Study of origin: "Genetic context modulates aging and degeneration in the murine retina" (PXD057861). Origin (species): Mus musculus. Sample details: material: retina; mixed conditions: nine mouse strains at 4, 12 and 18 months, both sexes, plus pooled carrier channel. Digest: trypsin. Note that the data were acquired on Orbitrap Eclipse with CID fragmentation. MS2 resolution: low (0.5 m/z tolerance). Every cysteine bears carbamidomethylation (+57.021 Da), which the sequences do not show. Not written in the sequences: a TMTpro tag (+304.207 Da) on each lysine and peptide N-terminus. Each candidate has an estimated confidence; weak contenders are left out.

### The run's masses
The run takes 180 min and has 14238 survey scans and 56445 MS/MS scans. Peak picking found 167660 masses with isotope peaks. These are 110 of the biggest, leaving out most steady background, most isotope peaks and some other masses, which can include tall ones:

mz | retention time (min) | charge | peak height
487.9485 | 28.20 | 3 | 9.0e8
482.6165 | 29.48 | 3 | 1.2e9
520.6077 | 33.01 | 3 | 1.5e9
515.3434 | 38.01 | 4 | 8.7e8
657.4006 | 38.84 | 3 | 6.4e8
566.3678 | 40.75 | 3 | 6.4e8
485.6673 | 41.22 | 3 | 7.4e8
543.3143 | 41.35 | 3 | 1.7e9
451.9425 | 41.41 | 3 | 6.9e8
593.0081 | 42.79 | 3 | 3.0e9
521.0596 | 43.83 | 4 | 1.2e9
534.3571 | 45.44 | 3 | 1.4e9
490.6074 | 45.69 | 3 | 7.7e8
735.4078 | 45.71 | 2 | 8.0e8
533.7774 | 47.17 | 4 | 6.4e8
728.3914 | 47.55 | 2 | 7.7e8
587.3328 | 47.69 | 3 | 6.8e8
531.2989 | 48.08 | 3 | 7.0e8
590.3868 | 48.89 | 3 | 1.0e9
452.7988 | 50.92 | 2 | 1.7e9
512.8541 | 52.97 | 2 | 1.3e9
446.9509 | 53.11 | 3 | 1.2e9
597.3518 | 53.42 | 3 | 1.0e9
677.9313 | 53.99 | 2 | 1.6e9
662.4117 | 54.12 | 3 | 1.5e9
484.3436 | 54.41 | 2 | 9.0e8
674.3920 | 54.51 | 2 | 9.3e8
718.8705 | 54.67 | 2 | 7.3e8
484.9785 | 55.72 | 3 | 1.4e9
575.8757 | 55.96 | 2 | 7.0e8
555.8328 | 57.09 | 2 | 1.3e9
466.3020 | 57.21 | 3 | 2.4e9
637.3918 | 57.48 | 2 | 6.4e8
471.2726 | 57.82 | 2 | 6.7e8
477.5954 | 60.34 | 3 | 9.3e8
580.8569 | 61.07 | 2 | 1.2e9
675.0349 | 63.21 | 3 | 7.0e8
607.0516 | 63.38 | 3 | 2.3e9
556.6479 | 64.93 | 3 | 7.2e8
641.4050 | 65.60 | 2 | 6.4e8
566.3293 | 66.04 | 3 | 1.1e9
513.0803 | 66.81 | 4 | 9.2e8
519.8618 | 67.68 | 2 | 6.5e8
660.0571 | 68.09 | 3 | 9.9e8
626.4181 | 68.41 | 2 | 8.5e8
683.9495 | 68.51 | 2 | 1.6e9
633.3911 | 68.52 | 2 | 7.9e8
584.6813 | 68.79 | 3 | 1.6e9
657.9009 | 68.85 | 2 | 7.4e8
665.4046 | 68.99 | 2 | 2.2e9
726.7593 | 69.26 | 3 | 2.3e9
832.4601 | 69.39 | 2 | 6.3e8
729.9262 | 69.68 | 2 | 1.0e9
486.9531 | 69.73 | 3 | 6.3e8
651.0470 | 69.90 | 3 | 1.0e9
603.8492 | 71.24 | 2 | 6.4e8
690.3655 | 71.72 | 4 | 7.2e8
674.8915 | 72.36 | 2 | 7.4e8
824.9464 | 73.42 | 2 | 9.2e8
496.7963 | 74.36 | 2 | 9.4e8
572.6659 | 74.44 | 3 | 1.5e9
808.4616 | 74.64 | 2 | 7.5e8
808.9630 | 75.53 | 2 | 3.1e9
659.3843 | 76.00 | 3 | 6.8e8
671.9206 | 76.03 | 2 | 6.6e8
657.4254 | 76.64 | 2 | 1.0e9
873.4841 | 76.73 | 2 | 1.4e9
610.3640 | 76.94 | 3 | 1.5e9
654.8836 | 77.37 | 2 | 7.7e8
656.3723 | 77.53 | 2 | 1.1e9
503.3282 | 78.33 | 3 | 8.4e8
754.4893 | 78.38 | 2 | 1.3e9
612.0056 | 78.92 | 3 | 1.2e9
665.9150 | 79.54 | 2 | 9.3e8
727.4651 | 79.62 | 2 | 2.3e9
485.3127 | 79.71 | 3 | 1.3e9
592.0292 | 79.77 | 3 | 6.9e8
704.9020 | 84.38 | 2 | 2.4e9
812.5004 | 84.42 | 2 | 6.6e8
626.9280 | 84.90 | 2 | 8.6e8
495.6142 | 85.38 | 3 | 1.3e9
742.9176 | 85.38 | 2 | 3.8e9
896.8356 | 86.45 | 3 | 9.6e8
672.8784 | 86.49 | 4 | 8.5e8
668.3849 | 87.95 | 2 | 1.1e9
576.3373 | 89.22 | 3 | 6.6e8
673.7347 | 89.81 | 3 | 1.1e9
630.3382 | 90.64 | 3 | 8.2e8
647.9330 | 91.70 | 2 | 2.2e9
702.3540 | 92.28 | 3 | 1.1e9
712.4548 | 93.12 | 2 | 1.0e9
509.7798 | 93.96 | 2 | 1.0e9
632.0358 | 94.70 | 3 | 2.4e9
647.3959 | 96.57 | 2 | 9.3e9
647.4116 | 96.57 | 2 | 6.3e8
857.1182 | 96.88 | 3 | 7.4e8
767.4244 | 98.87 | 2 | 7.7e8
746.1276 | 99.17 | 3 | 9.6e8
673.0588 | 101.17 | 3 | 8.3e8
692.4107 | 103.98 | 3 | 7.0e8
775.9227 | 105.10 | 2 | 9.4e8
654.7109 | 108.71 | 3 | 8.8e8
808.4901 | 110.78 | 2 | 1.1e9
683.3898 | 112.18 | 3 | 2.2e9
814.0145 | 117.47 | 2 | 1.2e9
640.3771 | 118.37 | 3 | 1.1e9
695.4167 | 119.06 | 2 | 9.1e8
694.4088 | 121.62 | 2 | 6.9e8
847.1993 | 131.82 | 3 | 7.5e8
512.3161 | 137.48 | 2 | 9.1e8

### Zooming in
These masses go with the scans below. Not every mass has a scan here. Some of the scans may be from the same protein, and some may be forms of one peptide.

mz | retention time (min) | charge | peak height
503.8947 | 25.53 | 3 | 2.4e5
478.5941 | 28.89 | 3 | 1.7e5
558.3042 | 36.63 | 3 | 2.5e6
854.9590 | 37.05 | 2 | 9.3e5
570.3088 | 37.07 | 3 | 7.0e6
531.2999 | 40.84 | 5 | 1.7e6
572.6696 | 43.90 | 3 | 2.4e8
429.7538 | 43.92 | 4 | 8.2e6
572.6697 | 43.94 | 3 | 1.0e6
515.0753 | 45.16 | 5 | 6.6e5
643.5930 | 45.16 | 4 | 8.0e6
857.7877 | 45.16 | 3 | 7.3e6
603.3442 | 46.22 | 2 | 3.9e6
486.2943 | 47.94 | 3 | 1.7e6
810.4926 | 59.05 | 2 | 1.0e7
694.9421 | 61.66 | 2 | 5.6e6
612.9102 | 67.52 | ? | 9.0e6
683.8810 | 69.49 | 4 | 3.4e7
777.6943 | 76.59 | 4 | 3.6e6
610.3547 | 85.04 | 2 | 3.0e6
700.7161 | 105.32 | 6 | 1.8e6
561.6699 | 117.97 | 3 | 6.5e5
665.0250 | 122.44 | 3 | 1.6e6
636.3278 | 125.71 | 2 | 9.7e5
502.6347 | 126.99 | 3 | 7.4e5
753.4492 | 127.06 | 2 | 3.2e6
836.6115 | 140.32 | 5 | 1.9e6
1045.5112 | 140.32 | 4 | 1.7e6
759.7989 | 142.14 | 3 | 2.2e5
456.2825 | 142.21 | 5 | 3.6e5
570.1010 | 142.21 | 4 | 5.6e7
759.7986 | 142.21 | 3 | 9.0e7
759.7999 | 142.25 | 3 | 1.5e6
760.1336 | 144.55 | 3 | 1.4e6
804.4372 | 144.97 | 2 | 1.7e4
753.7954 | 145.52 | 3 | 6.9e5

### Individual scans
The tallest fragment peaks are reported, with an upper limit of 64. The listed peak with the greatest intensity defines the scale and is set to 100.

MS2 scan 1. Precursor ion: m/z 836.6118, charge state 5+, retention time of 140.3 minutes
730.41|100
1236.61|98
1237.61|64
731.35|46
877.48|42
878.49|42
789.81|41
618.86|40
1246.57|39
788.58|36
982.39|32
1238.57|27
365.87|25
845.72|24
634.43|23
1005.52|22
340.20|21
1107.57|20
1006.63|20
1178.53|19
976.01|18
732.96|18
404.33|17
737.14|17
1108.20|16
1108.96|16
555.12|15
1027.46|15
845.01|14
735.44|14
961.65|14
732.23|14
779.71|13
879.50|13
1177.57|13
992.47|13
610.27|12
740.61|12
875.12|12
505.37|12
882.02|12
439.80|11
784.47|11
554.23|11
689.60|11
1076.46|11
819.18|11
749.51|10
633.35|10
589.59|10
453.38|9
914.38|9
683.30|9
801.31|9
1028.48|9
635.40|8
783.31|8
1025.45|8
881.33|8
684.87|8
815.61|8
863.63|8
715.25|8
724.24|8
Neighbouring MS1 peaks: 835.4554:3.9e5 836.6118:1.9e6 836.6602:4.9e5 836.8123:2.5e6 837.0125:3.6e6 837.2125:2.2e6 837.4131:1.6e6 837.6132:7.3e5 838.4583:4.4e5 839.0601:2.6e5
Fragment assignments: 633.35 is y6, 730.41 is y7 +P, 365.87 is y7(2+), 877.48 is y8 +F, 1005.52 is y9 +Q, 1076.46 is y10 +A, 1177.57 is y11 +T, 589.59 is y11(2+), 689.60 is y13(2+) +TV, 732.96 is y14(2+) +S, 1246.57 is y24(2+), 404.33 is b1 +V, 634.43 is b3 +TE, 749.51 is b4 +D, 992.47 is b6 +EN, 1107.57 is b7 +D, 1236.61 is b8 +E, 618.86 is b8(2+), 788.58 is b11(2+) +PIE, 505.37 is b2 or y4, 635.40 is b3 M+1, 731.35 is y7 M+1, 1237.61 is b8 M+1
Candidates, best first:
1. VTEDENDEPIEIPSEDDGTVLLSTVTAQFPGACGLR (prob. 99%)

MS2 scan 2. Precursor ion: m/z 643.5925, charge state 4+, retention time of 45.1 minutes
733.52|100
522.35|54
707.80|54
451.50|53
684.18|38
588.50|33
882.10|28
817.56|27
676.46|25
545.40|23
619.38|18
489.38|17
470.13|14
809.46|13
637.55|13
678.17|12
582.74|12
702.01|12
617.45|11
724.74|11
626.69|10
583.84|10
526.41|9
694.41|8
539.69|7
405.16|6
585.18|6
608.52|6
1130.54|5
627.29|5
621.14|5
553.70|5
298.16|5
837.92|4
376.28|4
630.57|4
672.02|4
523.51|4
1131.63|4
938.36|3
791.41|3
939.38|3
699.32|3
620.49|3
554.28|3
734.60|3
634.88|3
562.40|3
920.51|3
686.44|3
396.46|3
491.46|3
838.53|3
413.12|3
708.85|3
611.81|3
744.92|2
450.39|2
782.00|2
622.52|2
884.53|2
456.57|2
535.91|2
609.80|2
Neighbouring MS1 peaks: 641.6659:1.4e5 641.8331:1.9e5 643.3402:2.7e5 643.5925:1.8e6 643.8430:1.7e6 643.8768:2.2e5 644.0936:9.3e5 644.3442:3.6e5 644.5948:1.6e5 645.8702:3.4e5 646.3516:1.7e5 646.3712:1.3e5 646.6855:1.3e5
Fragment assignments: 451.50 is y1 +K, 522.35 is y2 +A, 637.55 is y3 +D, 809.46 is y5 +N(deam)G, 376.28 is b1 +A, 491.46 is b2 +D, 562.40 is b3 +A, 526.41 is b5(2+) +GK, 733.52 is b9(2+), 782.00 is b10(2+) +P, 817.56 is b11(2+) +A, 882.10 is b12(2+) +E, 791.41 is y5-H2O, 920.51 is y6-H2O, 676.46 is b8(2+) or y4-H2O, 724.74 is b9-H2O(2+) or b9-NH3(2+), 523.51 is y2 M+1
Candidates, best first:
1. ADAGKDANNPAEN(deam)GDAK (prob. 99%)

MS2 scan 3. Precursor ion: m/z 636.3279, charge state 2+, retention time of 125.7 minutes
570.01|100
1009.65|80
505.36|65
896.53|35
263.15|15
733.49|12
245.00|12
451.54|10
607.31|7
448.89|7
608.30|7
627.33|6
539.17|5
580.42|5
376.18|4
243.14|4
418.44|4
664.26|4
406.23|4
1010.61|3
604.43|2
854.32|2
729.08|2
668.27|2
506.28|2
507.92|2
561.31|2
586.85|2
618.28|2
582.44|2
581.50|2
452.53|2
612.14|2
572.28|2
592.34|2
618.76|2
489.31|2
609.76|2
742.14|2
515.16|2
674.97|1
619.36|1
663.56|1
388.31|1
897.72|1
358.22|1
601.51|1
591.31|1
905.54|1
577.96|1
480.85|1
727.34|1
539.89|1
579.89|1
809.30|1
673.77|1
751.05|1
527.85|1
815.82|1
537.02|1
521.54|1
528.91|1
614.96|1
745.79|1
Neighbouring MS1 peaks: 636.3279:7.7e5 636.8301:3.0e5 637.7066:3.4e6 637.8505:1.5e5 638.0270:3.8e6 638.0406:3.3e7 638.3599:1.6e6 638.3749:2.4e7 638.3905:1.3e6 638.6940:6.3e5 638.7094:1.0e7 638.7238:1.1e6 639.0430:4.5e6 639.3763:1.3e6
Fragment assignments: 263.15 is y2 +ED, 376.18 is y3 +I, 539.17 is y4 +Y, 668.27 is y5 +E, 854.32 is y6 +W, 418.44 is b1 +L, 604.43 is b2 +W, 733.49 is b3 +E, 896.53 is b4 +Y, 1009.65 is b5 +I, 245.00 is y2-H2O, 627.33 is parent-H2O(2+), 897.72 is b4 M+1, 1010.61 is b5 M+1
Candidates, best first:
1. LWEYIED (prob. 98%)

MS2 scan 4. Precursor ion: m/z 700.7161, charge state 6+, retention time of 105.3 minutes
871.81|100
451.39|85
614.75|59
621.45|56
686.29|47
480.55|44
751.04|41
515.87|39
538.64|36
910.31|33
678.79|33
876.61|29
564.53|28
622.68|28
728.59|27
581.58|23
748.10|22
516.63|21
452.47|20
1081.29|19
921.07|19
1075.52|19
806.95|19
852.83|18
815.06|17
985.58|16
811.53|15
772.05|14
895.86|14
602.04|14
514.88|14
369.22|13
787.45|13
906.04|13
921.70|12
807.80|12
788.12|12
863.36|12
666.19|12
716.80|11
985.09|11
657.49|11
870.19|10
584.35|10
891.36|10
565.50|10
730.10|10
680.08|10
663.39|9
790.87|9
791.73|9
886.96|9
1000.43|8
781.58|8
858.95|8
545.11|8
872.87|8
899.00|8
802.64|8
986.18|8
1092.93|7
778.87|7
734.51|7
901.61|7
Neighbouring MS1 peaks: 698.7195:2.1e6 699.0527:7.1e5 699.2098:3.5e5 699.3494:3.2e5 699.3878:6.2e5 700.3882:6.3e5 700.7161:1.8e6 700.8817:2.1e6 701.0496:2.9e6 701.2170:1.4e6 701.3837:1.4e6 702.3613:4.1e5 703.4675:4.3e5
Fragment assignments: 451.39 is y1 +K, 564.53 is y2 +L, 621.45 is y3 +G, 734.51 is y4 +L, 480.55 is y6(2+) +PQ, 545.11 is y7(2+) +E, 602.04 is y8(2+) +N, 730.10 is y10(2+) +QQ, 515.87 is b4(2+), 678.79 is b7(2+) +PLD, 871.81 is b10(2+) +WAE, 921.07 is b11(2+) +V, 985.09 is b12(2+) +Q, 1092.93 is b14(2+) +SQ, 452.47 is y1 M+1, 565.50 is y2 M+1
Candidates, best first:
1. KPPVPLDWAEVQSQGEANADQQNEPQLGLK (prob. 99%)

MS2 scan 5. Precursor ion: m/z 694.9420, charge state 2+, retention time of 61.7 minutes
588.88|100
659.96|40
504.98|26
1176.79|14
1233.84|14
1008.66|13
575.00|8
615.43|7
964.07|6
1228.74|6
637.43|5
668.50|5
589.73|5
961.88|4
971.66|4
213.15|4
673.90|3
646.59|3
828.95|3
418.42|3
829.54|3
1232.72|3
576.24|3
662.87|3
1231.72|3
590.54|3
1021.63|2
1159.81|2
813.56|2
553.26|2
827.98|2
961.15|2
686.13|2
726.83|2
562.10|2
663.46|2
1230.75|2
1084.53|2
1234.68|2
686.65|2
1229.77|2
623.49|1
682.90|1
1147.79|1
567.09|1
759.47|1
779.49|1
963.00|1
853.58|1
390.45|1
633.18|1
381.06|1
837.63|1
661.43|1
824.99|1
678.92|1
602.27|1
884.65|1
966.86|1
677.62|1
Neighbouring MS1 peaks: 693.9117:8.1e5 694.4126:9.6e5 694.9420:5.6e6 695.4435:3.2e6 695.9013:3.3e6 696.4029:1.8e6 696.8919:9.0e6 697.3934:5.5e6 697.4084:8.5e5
Fragment assignments: 213.15 is y2 +PP, 813.56 is y5 +KPA, 971.66 is y7 +SA, 418.42 is b1 +L, 1008.66 is b4 +SAK, 504.98 is b4(2+), 1176.79 is b6 +PA, 588.88 is b6(2+), 1159.81 is b6-NH3, 686.13 is parent-H2O(2+)
Candidates, best first:
1. LSAKPAPP (prob. 99%)

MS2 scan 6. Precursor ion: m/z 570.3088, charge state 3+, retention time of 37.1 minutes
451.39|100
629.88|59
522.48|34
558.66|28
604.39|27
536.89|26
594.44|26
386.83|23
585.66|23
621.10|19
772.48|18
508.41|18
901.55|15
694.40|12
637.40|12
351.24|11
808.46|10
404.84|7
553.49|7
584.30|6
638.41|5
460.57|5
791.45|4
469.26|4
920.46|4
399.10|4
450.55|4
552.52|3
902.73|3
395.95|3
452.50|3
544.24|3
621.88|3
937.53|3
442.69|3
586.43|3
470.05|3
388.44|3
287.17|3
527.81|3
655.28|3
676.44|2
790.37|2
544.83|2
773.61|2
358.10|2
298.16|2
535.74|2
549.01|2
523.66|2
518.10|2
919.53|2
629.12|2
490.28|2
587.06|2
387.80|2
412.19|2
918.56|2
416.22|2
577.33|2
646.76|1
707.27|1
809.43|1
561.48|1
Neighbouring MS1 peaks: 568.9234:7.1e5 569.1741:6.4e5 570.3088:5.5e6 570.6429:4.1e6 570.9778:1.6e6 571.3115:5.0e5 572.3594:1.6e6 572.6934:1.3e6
Against scan 2, the neutral mass is about 862.44 Da lighter. Recurring here: scan 2's y1, y2 and y3. Shifted by that mass, divided by the ion's charge: scan 2's b10(2+) to 351.24 (b4(2+) here), b11(2+) to 386.83 (b5(2+) here).
Fragment assignments: 451.39 is y1 +K, 522.48 is y2 +A, 637.40 is y3 +D, 694.40 is y4 +G, 808.46 is y5 +N, 404.84 is y5(2+), 937.53 is y6 +E, 469.26 is y6(2+), 553.49 is y8(2+) +PA, 604.39 is b3 +ANN, 351.24 is b4(2+) +P, 772.48 is b5 +A, 386.83 is b5(2+), 901.55 is b6 +E, 508.41 is b7(2+) +N, 536.89 is b8(2+) +G, 594.44 is b9(2+) +D, 629.88 is b10(2+) +A, 676.44 is y4-H2O, 791.45 is y5-NH3, 621.10 is b10-H2O(2+), 452.50 is y1 M+1, 523.66 is y2 M+1, 638.41 is y3 M+1, 773.61 is b5 M+1, 809.43 is y5 M+1, 902.73 is b6 M+1
Candidates, best first:
1. ANNPAENGDAK (prob. 99%)

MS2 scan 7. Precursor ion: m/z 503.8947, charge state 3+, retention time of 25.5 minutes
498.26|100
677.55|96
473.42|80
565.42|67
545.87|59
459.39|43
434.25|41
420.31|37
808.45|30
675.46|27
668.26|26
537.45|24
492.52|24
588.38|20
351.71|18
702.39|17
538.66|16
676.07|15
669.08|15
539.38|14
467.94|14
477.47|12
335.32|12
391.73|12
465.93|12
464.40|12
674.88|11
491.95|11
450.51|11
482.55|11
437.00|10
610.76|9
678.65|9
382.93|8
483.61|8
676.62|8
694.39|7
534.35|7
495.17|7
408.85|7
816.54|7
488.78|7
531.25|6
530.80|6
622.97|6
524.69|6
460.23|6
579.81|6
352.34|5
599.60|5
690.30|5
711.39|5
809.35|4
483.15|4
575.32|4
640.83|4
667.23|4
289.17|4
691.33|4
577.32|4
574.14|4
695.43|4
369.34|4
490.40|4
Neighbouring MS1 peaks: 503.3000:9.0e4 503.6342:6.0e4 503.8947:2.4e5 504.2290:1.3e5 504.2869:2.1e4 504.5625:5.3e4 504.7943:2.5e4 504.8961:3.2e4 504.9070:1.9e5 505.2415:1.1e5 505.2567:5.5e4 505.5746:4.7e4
Fragment assignments: 335.32 is y2 +CR, 434.25 is y3 +V, 565.42 is y4 +M, 702.39 is y5 +H, 351.71 is y5(2+), 816.54 is y6 +N, 408.85 is y6(2+), 488.78 is y7(2+) +C, 545.87 is y9(2+) +GG, 420.31 is b1 +D, 477.47 is b2 +G, 534.35 is b3 +G, 694.39 is b4 +C, 808.45 is b5 +N, 473.42 is b6(2+) +H, 588.38 is b8(2+) +MV, 668.26 is b9(2+) +C, 459.39 is b2-H2O, 464.40 is b6-H2O(2+), 498.26 is parent-H2O(3+), 460.23 is b2-H2O M+1, 695.43 is b4 M+1, 809.35 is b5 M+1
Candidates, best first:
1. DGGCNHMVCR (prob. 99%)

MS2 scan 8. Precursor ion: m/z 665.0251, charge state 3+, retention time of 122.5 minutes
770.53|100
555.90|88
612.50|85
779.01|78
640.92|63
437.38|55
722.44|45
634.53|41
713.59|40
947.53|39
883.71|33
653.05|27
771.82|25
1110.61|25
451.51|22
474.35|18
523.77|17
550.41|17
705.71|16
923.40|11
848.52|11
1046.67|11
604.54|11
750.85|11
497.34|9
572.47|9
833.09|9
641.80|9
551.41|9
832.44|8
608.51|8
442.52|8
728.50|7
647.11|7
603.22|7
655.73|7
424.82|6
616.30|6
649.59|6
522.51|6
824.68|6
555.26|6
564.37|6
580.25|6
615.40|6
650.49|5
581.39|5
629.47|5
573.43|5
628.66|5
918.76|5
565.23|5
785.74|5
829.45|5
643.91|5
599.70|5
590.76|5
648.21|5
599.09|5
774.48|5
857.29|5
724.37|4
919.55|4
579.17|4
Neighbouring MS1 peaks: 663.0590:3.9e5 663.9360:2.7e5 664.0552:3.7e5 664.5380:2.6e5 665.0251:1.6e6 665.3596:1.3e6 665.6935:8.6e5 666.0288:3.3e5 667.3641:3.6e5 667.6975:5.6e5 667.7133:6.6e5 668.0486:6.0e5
Fragment assignments: 437.38 is y4, 550.41 is y5 +L, 770.53 is y7 +GY, 883.71 is y8 +I, 442.52 is y8(2+), 1046.67 is y9 +Y, 523.77 is y9(2+), 604.54 is b3 +LGE, 848.52 is b5 +ED, 947.53 is b6 +V, 474.35 is b6(2+), 1110.61 is b7 +Y, 555.90 is b7(2+), 612.50 is b8(2+) +I, 640.92 is b9(2+) +G, 722.44 is b10(2+) +Y, 779.01 is b11(2+) +L, 713.59 is y6 or b10-H2O(2+)
Candidates, best first:
1. LGEEDVYIGYLPLAH (prob. 99%)

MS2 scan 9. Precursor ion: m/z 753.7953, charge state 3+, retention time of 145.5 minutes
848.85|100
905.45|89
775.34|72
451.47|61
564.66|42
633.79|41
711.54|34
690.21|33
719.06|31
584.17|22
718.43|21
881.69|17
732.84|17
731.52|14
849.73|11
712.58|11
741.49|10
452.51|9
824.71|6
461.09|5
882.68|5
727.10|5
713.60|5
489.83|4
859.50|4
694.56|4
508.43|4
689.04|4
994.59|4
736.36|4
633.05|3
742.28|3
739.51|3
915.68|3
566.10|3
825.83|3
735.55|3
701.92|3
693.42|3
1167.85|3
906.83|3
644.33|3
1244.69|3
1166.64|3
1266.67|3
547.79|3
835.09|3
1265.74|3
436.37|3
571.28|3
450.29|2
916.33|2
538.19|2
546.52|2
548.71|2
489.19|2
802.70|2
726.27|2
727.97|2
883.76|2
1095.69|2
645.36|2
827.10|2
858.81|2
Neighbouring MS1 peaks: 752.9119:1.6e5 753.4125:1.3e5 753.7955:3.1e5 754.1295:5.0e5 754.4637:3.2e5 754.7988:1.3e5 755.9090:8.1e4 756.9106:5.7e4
Fragment assignments: 451.47 is y1 +K, 564.66 is y2 +L, 711.54 is y3 +F, 824.71 is y4 +I, 881.69 is y5 +G, 731.52 is b4, 1095.69 is b8, 584.17 is b9(2+) +A, 1265.74 is b10 +V, 633.79 is b10(2+), 690.21 is b11(2+) +L, 718.43 is b12(2+) +G, 775.34 is b13(2+) +I, 848.85 is b14(2+) +F, 905.45 is b15(2+) +L, 546.52 is y2-H2O, 694.56 is y3-NH3, 452.51 is y1 M+1, 712.58 is y3 M+1, 825.83 is y4 M+1, 882.68 is y5 M+1
Candidates, best first:
1. AVQQPD(-h2o)GLAVLGIFLK (prob. 80%)

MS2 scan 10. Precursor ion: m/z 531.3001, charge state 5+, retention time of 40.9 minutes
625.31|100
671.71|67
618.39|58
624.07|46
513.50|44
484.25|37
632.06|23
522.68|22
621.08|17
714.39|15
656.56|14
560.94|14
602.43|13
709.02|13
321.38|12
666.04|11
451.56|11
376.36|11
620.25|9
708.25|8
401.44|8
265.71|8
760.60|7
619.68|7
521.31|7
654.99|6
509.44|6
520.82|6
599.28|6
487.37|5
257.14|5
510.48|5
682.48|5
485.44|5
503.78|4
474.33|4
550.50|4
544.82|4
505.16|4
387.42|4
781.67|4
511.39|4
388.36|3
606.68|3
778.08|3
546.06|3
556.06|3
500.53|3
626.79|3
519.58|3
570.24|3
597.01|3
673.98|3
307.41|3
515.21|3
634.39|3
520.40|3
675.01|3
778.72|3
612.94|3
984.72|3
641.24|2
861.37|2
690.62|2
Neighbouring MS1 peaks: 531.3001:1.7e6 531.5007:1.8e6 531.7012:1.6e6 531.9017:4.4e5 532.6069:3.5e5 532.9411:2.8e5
Fragment assignments: 451.56 is y1 +K, 550.50 is y2 +V, 760.60 is y4 +PL, 484.25 is y7(3+) +KTR, 522.68 is y8(3+) +D, 560.94 is y9(3+) +D, 618.39 is y11(3+) +GD, 671.71 is y12(3+) +C, 714.39 is y13(3+) +Q, 376.36 is b1 +A, 513.50 is b2 +H, 321.38 is b3(2+) +Q, 544.82 is b7(2+), 602.43 is b8(2+) +D, 632.06 is b11(3+) +KTR
Candidates, best first:
1. AHQCGDDDKTRPLVK (prob. 99%)

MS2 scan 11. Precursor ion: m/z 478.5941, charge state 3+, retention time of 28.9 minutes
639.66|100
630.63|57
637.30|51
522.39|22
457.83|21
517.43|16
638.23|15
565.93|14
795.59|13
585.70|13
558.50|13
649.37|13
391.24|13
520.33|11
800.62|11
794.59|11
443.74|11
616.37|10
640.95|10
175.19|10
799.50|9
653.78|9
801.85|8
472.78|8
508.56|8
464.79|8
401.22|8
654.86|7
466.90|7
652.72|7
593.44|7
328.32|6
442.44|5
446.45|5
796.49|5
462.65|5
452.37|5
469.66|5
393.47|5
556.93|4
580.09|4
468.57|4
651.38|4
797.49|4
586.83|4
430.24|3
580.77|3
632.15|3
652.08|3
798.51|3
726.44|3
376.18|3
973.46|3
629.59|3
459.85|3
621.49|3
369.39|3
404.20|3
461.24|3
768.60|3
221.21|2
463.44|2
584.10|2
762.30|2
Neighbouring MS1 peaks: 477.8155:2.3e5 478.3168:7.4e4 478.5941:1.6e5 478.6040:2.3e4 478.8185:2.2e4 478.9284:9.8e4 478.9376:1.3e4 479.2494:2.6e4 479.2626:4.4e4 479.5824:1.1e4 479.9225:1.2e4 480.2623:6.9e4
Fragment assignments: 175.19 is y1 +R, 391.24 is y3 +SE, 520.33 is y4 +E, 649.37 is y5 +E, 762.30 is y6 +L, 430.24 is y7(2+) +P, 973.46 is y9 +GG, 461.24 is b1 +R, 393.47 is b5(2+), 457.83 is b6(2+) +E, 522.39 is b7(2+) +E, 565.93 is b8(2+) +S, 630.63 is b9(2+) +E, 558.50 is b3-NH3
Candidates, best first:
1. RGGPLEESER (prob. 99%)

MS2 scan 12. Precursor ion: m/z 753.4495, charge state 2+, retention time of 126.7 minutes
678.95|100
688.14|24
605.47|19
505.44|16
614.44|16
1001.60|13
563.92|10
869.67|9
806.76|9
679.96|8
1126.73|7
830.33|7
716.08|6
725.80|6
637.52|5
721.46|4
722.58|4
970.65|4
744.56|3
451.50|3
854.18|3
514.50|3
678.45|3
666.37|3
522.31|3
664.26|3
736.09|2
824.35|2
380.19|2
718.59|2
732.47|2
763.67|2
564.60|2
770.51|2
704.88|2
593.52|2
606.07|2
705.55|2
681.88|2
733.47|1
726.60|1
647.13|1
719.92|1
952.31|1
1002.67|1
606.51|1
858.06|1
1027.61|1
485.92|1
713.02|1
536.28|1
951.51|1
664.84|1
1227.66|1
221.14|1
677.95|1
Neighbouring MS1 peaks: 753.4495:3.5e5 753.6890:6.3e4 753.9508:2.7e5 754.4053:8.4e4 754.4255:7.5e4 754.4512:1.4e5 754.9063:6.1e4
Fragment assignments: 380.19 is y3 +TFL, 637.52 is y6 +TGV, 1001.60 is y10, 505.44 is b2 +TV, 869.67 is b6, 970.65 is b7 +T, 1126.73 is b9 +GV, 718.59 is y7-H2O, 744.56 is parent-H2O(2+), 1002.67 is y10 M+1
Candidates, best first:
1. TVPPAVTGVTFL (prob. 99%)

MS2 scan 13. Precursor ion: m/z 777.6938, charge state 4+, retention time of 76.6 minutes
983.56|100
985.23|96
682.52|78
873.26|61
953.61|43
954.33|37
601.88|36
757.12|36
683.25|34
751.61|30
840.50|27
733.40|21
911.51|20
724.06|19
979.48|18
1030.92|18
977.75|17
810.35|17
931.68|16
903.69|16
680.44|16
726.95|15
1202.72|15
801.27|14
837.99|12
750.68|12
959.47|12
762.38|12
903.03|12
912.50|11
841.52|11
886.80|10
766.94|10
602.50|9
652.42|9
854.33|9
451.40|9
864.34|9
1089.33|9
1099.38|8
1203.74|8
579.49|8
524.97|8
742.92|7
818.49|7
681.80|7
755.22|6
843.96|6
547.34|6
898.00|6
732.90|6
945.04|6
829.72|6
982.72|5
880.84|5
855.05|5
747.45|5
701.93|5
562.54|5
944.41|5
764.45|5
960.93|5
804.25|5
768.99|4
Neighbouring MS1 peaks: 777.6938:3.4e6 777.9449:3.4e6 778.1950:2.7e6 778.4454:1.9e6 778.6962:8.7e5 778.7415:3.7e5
Fragment assignments: 451.40 is y1 +K, 579.49 is y2 +Q, 680.44 is y3 +T, 840.50 is y4 +C, 911.51 is y5 +A, 524.97 is y6(2+) +H, 601.88 is y8(2+) +PG, 652.42 is y9(2+) +T, 701.93 is y10(2+) +V, 873.26 is y13(2+) +PNM, 1089.33 is y14(2+) +K, 547.34 is b2 +LE, 818.49 is b5 +GTL, 931.68 is b6 +L, 682.52 is b7(2+) +K, 903.03 is b11(2+), 953.61 is b12(2+) +T, 1030.92 is b14(2+) +PG, 1099.38 is b15(2+) +H, 733.40 is b15(3+), 757.12 is b16(3+) +A, 810.35 is b17(3+) +C, 886.80 is b19(3+) +TQ, 841.52 is y4 M+1, 912.50 is y5 M+1
Candidates, best first:
1. LEGTLLKPNMVTPGHACTQK (prob. 99%)

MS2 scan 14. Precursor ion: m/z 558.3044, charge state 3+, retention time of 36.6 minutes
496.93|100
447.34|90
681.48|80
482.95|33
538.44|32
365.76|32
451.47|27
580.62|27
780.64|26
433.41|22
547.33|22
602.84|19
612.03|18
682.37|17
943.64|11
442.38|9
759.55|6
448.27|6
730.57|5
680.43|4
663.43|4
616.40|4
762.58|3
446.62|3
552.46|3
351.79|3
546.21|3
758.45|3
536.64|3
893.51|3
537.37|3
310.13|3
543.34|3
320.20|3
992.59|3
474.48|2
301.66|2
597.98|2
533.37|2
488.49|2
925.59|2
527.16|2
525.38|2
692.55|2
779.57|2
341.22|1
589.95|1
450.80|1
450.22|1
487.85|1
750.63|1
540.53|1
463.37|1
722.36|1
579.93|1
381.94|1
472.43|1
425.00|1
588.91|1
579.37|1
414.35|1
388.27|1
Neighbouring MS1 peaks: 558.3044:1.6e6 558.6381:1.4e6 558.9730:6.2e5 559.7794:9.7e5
Fragment assignments: 451.47 is y1 +K, 580.62 is y2 +E, 681.48 is y3 +T, 780.64 is y4 +V, 943.64 is y5 +Y, 536.64 is y6(2+) +Q, 616.40 is y7(2+) +C, 442.38 is b1 +H, 730.57 is b3 +CQ, 365.76 is b3(2+), 893.51 is b4 +Y, 447.34 is b4(2+), 992.59 is b5 +V, 496.93 is b5(2+), 547.33 is b6(2+) +T, 612.03 is b7(2+) +E, 433.41 is y1-H2O, 762.58 is y4-H2O, 538.44 is b6-H2O(2+), 602.84 is b7-H2O(2+), 552.46 is parent-H2O(3+), 682.37 is y3 M+1
Candidates, best first:
1. HCQYVTEK (prob. 99%)

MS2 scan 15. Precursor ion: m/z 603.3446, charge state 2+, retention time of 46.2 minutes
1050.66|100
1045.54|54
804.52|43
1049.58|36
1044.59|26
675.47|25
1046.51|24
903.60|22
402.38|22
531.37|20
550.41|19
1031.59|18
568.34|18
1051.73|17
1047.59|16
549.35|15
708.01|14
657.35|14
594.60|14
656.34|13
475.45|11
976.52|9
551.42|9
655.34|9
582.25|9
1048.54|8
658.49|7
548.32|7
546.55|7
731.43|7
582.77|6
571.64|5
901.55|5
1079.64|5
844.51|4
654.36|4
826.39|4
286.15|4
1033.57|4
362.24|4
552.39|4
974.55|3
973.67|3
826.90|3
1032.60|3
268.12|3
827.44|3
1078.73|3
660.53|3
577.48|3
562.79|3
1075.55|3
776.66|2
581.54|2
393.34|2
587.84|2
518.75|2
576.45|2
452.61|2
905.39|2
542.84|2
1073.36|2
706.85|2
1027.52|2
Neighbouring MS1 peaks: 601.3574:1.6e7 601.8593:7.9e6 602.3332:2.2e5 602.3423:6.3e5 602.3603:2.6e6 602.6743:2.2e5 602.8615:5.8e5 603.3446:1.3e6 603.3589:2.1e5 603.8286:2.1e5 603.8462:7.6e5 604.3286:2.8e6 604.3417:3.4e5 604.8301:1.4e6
Fragment assignments: 402.38 is y3 +NIR, 531.37 is y4 +E, 675.47 is b3 +QEL, 804.52 is b4 +E, 1031.59 is b6 +NI, 657.35 is b3-H2O, 901.55 is b5-NH3, 594.60 is parent-H2O(2+), 1032.60 is b6 M+1
Candidates, best first:
1. QELENIR (prob. 50%)
2. AAVEENLR (prob. 10%)
Another sequence also explains some of the peaks.

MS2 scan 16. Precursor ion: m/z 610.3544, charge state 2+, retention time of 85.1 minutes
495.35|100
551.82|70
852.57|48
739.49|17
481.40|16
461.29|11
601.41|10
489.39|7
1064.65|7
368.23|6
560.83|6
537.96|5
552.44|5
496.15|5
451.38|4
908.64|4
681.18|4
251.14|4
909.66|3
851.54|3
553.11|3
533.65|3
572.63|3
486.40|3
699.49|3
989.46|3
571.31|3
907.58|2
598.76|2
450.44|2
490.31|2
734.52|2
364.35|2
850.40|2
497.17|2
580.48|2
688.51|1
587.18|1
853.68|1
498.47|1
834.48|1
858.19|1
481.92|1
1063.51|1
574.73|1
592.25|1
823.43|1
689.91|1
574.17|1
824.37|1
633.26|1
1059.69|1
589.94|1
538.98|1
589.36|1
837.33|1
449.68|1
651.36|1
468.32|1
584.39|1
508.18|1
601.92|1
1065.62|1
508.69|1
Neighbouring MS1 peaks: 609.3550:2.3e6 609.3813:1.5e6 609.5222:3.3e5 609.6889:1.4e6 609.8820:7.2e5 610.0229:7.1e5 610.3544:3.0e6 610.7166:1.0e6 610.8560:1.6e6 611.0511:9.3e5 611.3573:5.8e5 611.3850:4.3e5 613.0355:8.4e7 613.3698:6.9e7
Fragment assignments: 368.23 is y3 +HLV, 481.40 is y4 +L, 739.49 is b4, 852.57 is b5 +L, 989.46 is b6 +H, 495.35 is b6(2+), 551.82 is b7(2+) +L, 601.41 is parent-H2O(2+), 853.68 is b5 M+1
Candidates, best first:
1. YAAELHLV (prob. 99%)

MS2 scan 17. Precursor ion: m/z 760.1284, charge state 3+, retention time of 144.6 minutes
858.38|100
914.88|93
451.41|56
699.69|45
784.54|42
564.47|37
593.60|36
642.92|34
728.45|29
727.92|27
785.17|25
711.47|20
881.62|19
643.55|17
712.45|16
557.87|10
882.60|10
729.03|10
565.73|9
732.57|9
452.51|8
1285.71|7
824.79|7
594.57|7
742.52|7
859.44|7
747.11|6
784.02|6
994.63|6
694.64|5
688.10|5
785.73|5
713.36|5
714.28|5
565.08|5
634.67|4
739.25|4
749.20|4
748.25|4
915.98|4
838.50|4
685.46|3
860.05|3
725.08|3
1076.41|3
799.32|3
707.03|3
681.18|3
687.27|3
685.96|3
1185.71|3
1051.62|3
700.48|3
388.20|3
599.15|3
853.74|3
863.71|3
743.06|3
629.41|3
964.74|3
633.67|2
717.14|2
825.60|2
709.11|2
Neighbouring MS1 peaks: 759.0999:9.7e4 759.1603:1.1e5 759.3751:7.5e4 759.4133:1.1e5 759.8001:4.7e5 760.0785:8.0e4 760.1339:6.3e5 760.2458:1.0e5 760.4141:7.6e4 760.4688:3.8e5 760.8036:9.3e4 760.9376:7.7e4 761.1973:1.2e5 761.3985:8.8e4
Fragment assignments: 451.41 is y1 +K, 564.47 is y2 +L, 711.47 is y3 +F, 881.62 is y5 +GI, 994.63 is y6 +L, 838.50 is y13(2+), 732.57 is b4, 557.87 is b8(2+), 1185.71 is b9 +A, 593.60 is b9(2+), 642.92 is b10(2+) +V, 699.69 is b11(2+) +L, 727.92 is b12(2+) +G, 784.54 is b13(2+) +I, 858.38 is b14(2+) +F, 914.88 is b15(2+) +L, 452.51 is y1 M+1, 882.60 is y5 M+1
Candidates, best first:
1. AVQQ(deam)PDGLAVLGIFLK (prob. 70%)
2. AVQ(deam)QPDGLAVLGIFLK (prob. 25%)
Too few site-determining ions to place the modification firmly.

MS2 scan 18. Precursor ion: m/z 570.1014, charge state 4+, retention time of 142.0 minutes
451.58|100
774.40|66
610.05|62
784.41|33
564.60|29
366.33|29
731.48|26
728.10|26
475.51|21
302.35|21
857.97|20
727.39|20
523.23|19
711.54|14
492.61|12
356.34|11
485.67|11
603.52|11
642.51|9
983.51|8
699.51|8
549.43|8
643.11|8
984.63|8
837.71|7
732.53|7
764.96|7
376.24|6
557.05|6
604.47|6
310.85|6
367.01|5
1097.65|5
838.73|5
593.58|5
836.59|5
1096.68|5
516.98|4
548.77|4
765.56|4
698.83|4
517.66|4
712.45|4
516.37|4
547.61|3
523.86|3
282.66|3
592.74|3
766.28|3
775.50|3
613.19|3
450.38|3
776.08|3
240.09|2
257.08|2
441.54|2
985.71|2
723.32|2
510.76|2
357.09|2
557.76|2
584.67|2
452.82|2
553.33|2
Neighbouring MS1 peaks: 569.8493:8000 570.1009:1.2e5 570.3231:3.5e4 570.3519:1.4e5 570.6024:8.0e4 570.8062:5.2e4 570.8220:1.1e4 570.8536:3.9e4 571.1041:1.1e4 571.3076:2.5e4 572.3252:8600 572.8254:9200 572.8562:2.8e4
Fragment assignments: 451.58 is y1 +K, 564.60 is y2 +L, 711.54 is y3 +F, 356.34 is y3(2+), 774.40 is y12(2+), 376.24 is b1 +A, 475.51 is b2 +V, 603.52 is b3 +Q, 302.35 is b3(2+), 731.48 is b4 +Q, 366.33 is b4(2+), 642.51 is b10(2+), 727.39 is b12(2+) +LG, 784.41 is b13(2+) +I, 857.97 is b14(2+) +F, 983.51 is b7-NH3, 712.45 is y3 M+1, 732.53 is b4 M+1
Candidates, best first:
1. AVQQPDGLAVLGIFLK (prob. 99%)

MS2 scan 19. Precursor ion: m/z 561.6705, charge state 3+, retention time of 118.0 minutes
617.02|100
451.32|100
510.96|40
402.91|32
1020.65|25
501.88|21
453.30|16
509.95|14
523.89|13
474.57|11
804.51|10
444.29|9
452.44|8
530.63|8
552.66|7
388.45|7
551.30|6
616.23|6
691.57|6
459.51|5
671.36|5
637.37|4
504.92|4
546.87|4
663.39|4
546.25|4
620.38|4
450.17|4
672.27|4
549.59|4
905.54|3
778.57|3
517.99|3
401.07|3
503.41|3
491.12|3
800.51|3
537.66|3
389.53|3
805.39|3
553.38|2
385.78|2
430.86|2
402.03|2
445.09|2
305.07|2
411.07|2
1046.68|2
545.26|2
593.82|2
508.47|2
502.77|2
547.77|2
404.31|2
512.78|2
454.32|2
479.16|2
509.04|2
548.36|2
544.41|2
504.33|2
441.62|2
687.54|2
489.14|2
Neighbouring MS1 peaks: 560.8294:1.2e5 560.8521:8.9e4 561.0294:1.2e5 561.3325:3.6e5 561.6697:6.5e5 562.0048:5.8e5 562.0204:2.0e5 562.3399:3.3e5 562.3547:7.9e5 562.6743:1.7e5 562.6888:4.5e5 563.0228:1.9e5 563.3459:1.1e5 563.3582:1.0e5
Fragment assignments: 451.32 is y1 +K, 778.57 is y4 +DVL, 620.38 is b2 +WE, 691.57 is b3 +A, 804.51 is b4 +L, 402.91 is b4(2+), 905.54 is b5 +T, 453.30 is b5(2+), 1020.65 is b6 +D, 510.96 is b6(2+), 617.02 is b8(2+) +VL, 444.29 is b5-H2O(2+), 501.88 is b6-H2O(2+), 452.44 is y1 M+1, 805.39 is b4 M+1
Candidates, best first:
1. WEALTDVLK (prob. 99%)

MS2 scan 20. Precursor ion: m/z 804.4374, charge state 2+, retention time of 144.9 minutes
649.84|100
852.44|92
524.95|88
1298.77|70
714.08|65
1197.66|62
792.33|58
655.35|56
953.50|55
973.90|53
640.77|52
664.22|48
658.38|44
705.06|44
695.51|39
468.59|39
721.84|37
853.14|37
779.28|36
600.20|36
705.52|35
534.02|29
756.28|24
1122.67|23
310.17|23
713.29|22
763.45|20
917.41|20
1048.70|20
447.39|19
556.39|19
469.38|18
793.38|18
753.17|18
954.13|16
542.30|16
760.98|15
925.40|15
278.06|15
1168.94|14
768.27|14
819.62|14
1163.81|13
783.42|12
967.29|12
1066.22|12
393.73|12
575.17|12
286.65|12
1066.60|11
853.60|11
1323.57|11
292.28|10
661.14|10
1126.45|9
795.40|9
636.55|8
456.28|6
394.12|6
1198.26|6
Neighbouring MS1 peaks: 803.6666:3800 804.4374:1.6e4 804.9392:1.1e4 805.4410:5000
Fragment assignments: 310.17 is y2 +QY, 542.30 is y4 +MT, 655.35 is y5 +L, 756.28 is y6 +T, 852.44 is b5, 953.50 is b6 +T, 1066.60 is b7 +L, 1197.66 is b8 +M, 1298.77 is b9 +T, 292.28 is y2-H2O, 394.12 is y3-NH3, 1122.67 is y10-H2O, 1048.70 is b7-H2O, 795.40 is parent-H2O(2+)
Candidates, best first:
1. YTALVTLMTQY (prob. 99%)

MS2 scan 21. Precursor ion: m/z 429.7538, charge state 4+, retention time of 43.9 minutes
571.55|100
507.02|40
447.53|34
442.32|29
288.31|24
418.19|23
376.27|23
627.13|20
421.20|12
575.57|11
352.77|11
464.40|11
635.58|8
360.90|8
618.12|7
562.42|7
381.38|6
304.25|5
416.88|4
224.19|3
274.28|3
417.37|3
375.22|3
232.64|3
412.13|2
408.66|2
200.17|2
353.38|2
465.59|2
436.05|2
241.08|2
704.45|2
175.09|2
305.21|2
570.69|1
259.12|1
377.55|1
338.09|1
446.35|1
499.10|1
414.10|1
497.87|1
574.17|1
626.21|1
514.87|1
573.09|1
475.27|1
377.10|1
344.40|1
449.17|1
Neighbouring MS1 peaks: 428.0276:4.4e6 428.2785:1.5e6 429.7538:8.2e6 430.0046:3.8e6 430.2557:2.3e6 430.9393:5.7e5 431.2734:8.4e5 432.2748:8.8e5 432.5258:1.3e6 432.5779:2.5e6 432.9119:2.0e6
Fragment assignments: 360.90 is y3(2+) +IKR, 507.02 is y5(2+) +EY, 571.55 is y6(2+) +E, 635.58 is y7(2+) +Q, 376.27 is b1 +A, 447.53 is b2 +A, 575.57 is b3 +Q, 288.31 is b3(2+), 352.77 is b4(2+) +E, 417.37 is b5(2+) +E, 418.19 is y7-H2O(3+), 377.10 is b1 M+1
Candidates, best first:
1. AAQEEYIKR (prob. 99%)

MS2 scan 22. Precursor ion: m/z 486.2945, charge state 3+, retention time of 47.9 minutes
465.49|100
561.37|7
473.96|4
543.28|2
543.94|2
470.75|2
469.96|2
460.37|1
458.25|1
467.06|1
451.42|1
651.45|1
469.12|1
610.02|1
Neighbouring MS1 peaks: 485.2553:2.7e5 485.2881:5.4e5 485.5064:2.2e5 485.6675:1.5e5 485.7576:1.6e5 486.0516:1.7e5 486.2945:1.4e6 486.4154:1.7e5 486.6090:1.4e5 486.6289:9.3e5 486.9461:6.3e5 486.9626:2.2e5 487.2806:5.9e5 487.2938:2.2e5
Fragment assignments: no ion series assigned
Candidates, best first: none found

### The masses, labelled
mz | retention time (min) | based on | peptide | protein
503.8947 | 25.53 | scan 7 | DGGCNHMVCR | Arih1
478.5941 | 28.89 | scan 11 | RGGPLEESER | Ccdc9
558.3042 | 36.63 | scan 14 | HCQYVTEK | a variant or close relative of Aldoa
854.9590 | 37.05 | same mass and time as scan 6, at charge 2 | ANNPAENGDAK | Hmgn2
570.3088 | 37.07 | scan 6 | ANNPAENGDAK | Hmgn2
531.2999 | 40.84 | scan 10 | AHQCGDDDKTRPLVK | Trir
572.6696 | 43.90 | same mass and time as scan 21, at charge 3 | AAQEEYIKR | Aldoa
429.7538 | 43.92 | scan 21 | AAQEEYIKR | Aldoa
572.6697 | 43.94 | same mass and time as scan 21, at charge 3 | AAQEEYIKR | Aldoa
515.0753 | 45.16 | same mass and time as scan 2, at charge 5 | ADAGKDANNPAEN(deam)GDAK | Hmgn2
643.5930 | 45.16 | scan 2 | ADAGKDANNPAEN(deam)GDAK | Hmgn2
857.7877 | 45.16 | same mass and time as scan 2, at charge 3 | ADAGKDANNPAEN(deam)GDAK | Hmgn2
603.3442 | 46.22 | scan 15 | QELENIR (only a guess) | -
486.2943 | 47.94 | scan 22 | unknown | -
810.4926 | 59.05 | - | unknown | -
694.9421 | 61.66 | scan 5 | LSAKPAPP | Hmgn2
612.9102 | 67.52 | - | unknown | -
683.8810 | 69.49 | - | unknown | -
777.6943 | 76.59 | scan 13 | LEGTLLKPNMVTPGHACTQK | Aldoa
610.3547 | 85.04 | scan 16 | YAAELHLV | Ca2 (or a close relative)
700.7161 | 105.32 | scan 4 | KPPVPLDWAEVQSQGEANADQQNEPQLGLK | Uba2
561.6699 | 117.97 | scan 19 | WEALTDVLK | Ercc4
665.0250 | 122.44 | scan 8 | LGEEDVYIGYLPLAH | Acsl3
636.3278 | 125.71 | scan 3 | LWEYIED | Arih1
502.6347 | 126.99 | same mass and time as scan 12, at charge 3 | TVPPAVTGVTFL | Aldoa
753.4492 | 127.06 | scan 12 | TVPPAVTGVTFL | Aldoa
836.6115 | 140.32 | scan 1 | VTEDENDEPIEIPSEDDGTVLLSTVTAQFPGACGLR | Tardbp
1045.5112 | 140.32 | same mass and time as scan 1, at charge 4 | VTEDENDEPIEIPSEDDGTVLLSTVTAQFPGACGLR | Tardbp
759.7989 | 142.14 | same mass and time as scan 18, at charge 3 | AVQQPDGLAVLGIFLK | Ca2
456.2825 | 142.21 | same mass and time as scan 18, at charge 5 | AVQQPDGLAVLGIFLK | Ca2
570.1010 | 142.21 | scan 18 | AVQQPDGLAVLGIFLK | Ca2
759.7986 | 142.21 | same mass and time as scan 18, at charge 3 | AVQQPDGLAVLGIFLK | Ca2
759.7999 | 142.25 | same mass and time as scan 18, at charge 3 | AVQQPDGLAVLGIFLK | Ca2
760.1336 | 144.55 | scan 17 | AVQQ(deam)PDGLAVLGIFLK (site uncertain) | Ca2
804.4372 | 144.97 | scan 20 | YTALVTLMTQY | Dst
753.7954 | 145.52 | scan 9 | AVQQPD(-h2o)GLAVLGIFLK (uncertain) | Ca2, if the peptide is right

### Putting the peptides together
- Scans 2, 5 and 6: 3 peptides of Non-histone chromosomal protein HMG-17 (Hmgn2, P09602). These scans cover residues 28-35 and 60-76 of its 90 residues.
- Scans 3 and 7: 2 peptides of E3 ubiquitin-protein ligase ARIH1 (Arih1, Q9Z1K5). These scans cover residues 352-361 and 549-555 of its 555 residues.
- Scans 12, 13, 14 and 21: 4 peptides of Fructose-bisphosphate aldolase A (Aldoa, P05064) or of its close relatives.
- Scans 16, 17 and 18: 2 peptides of Carbonic anhydrase 2 (Ca2, P00920). These scans cover residues 114-121 and 133-148 of its 260 residues. 1 of the peptides could also come from a close relative. Scan 9 may belong here too.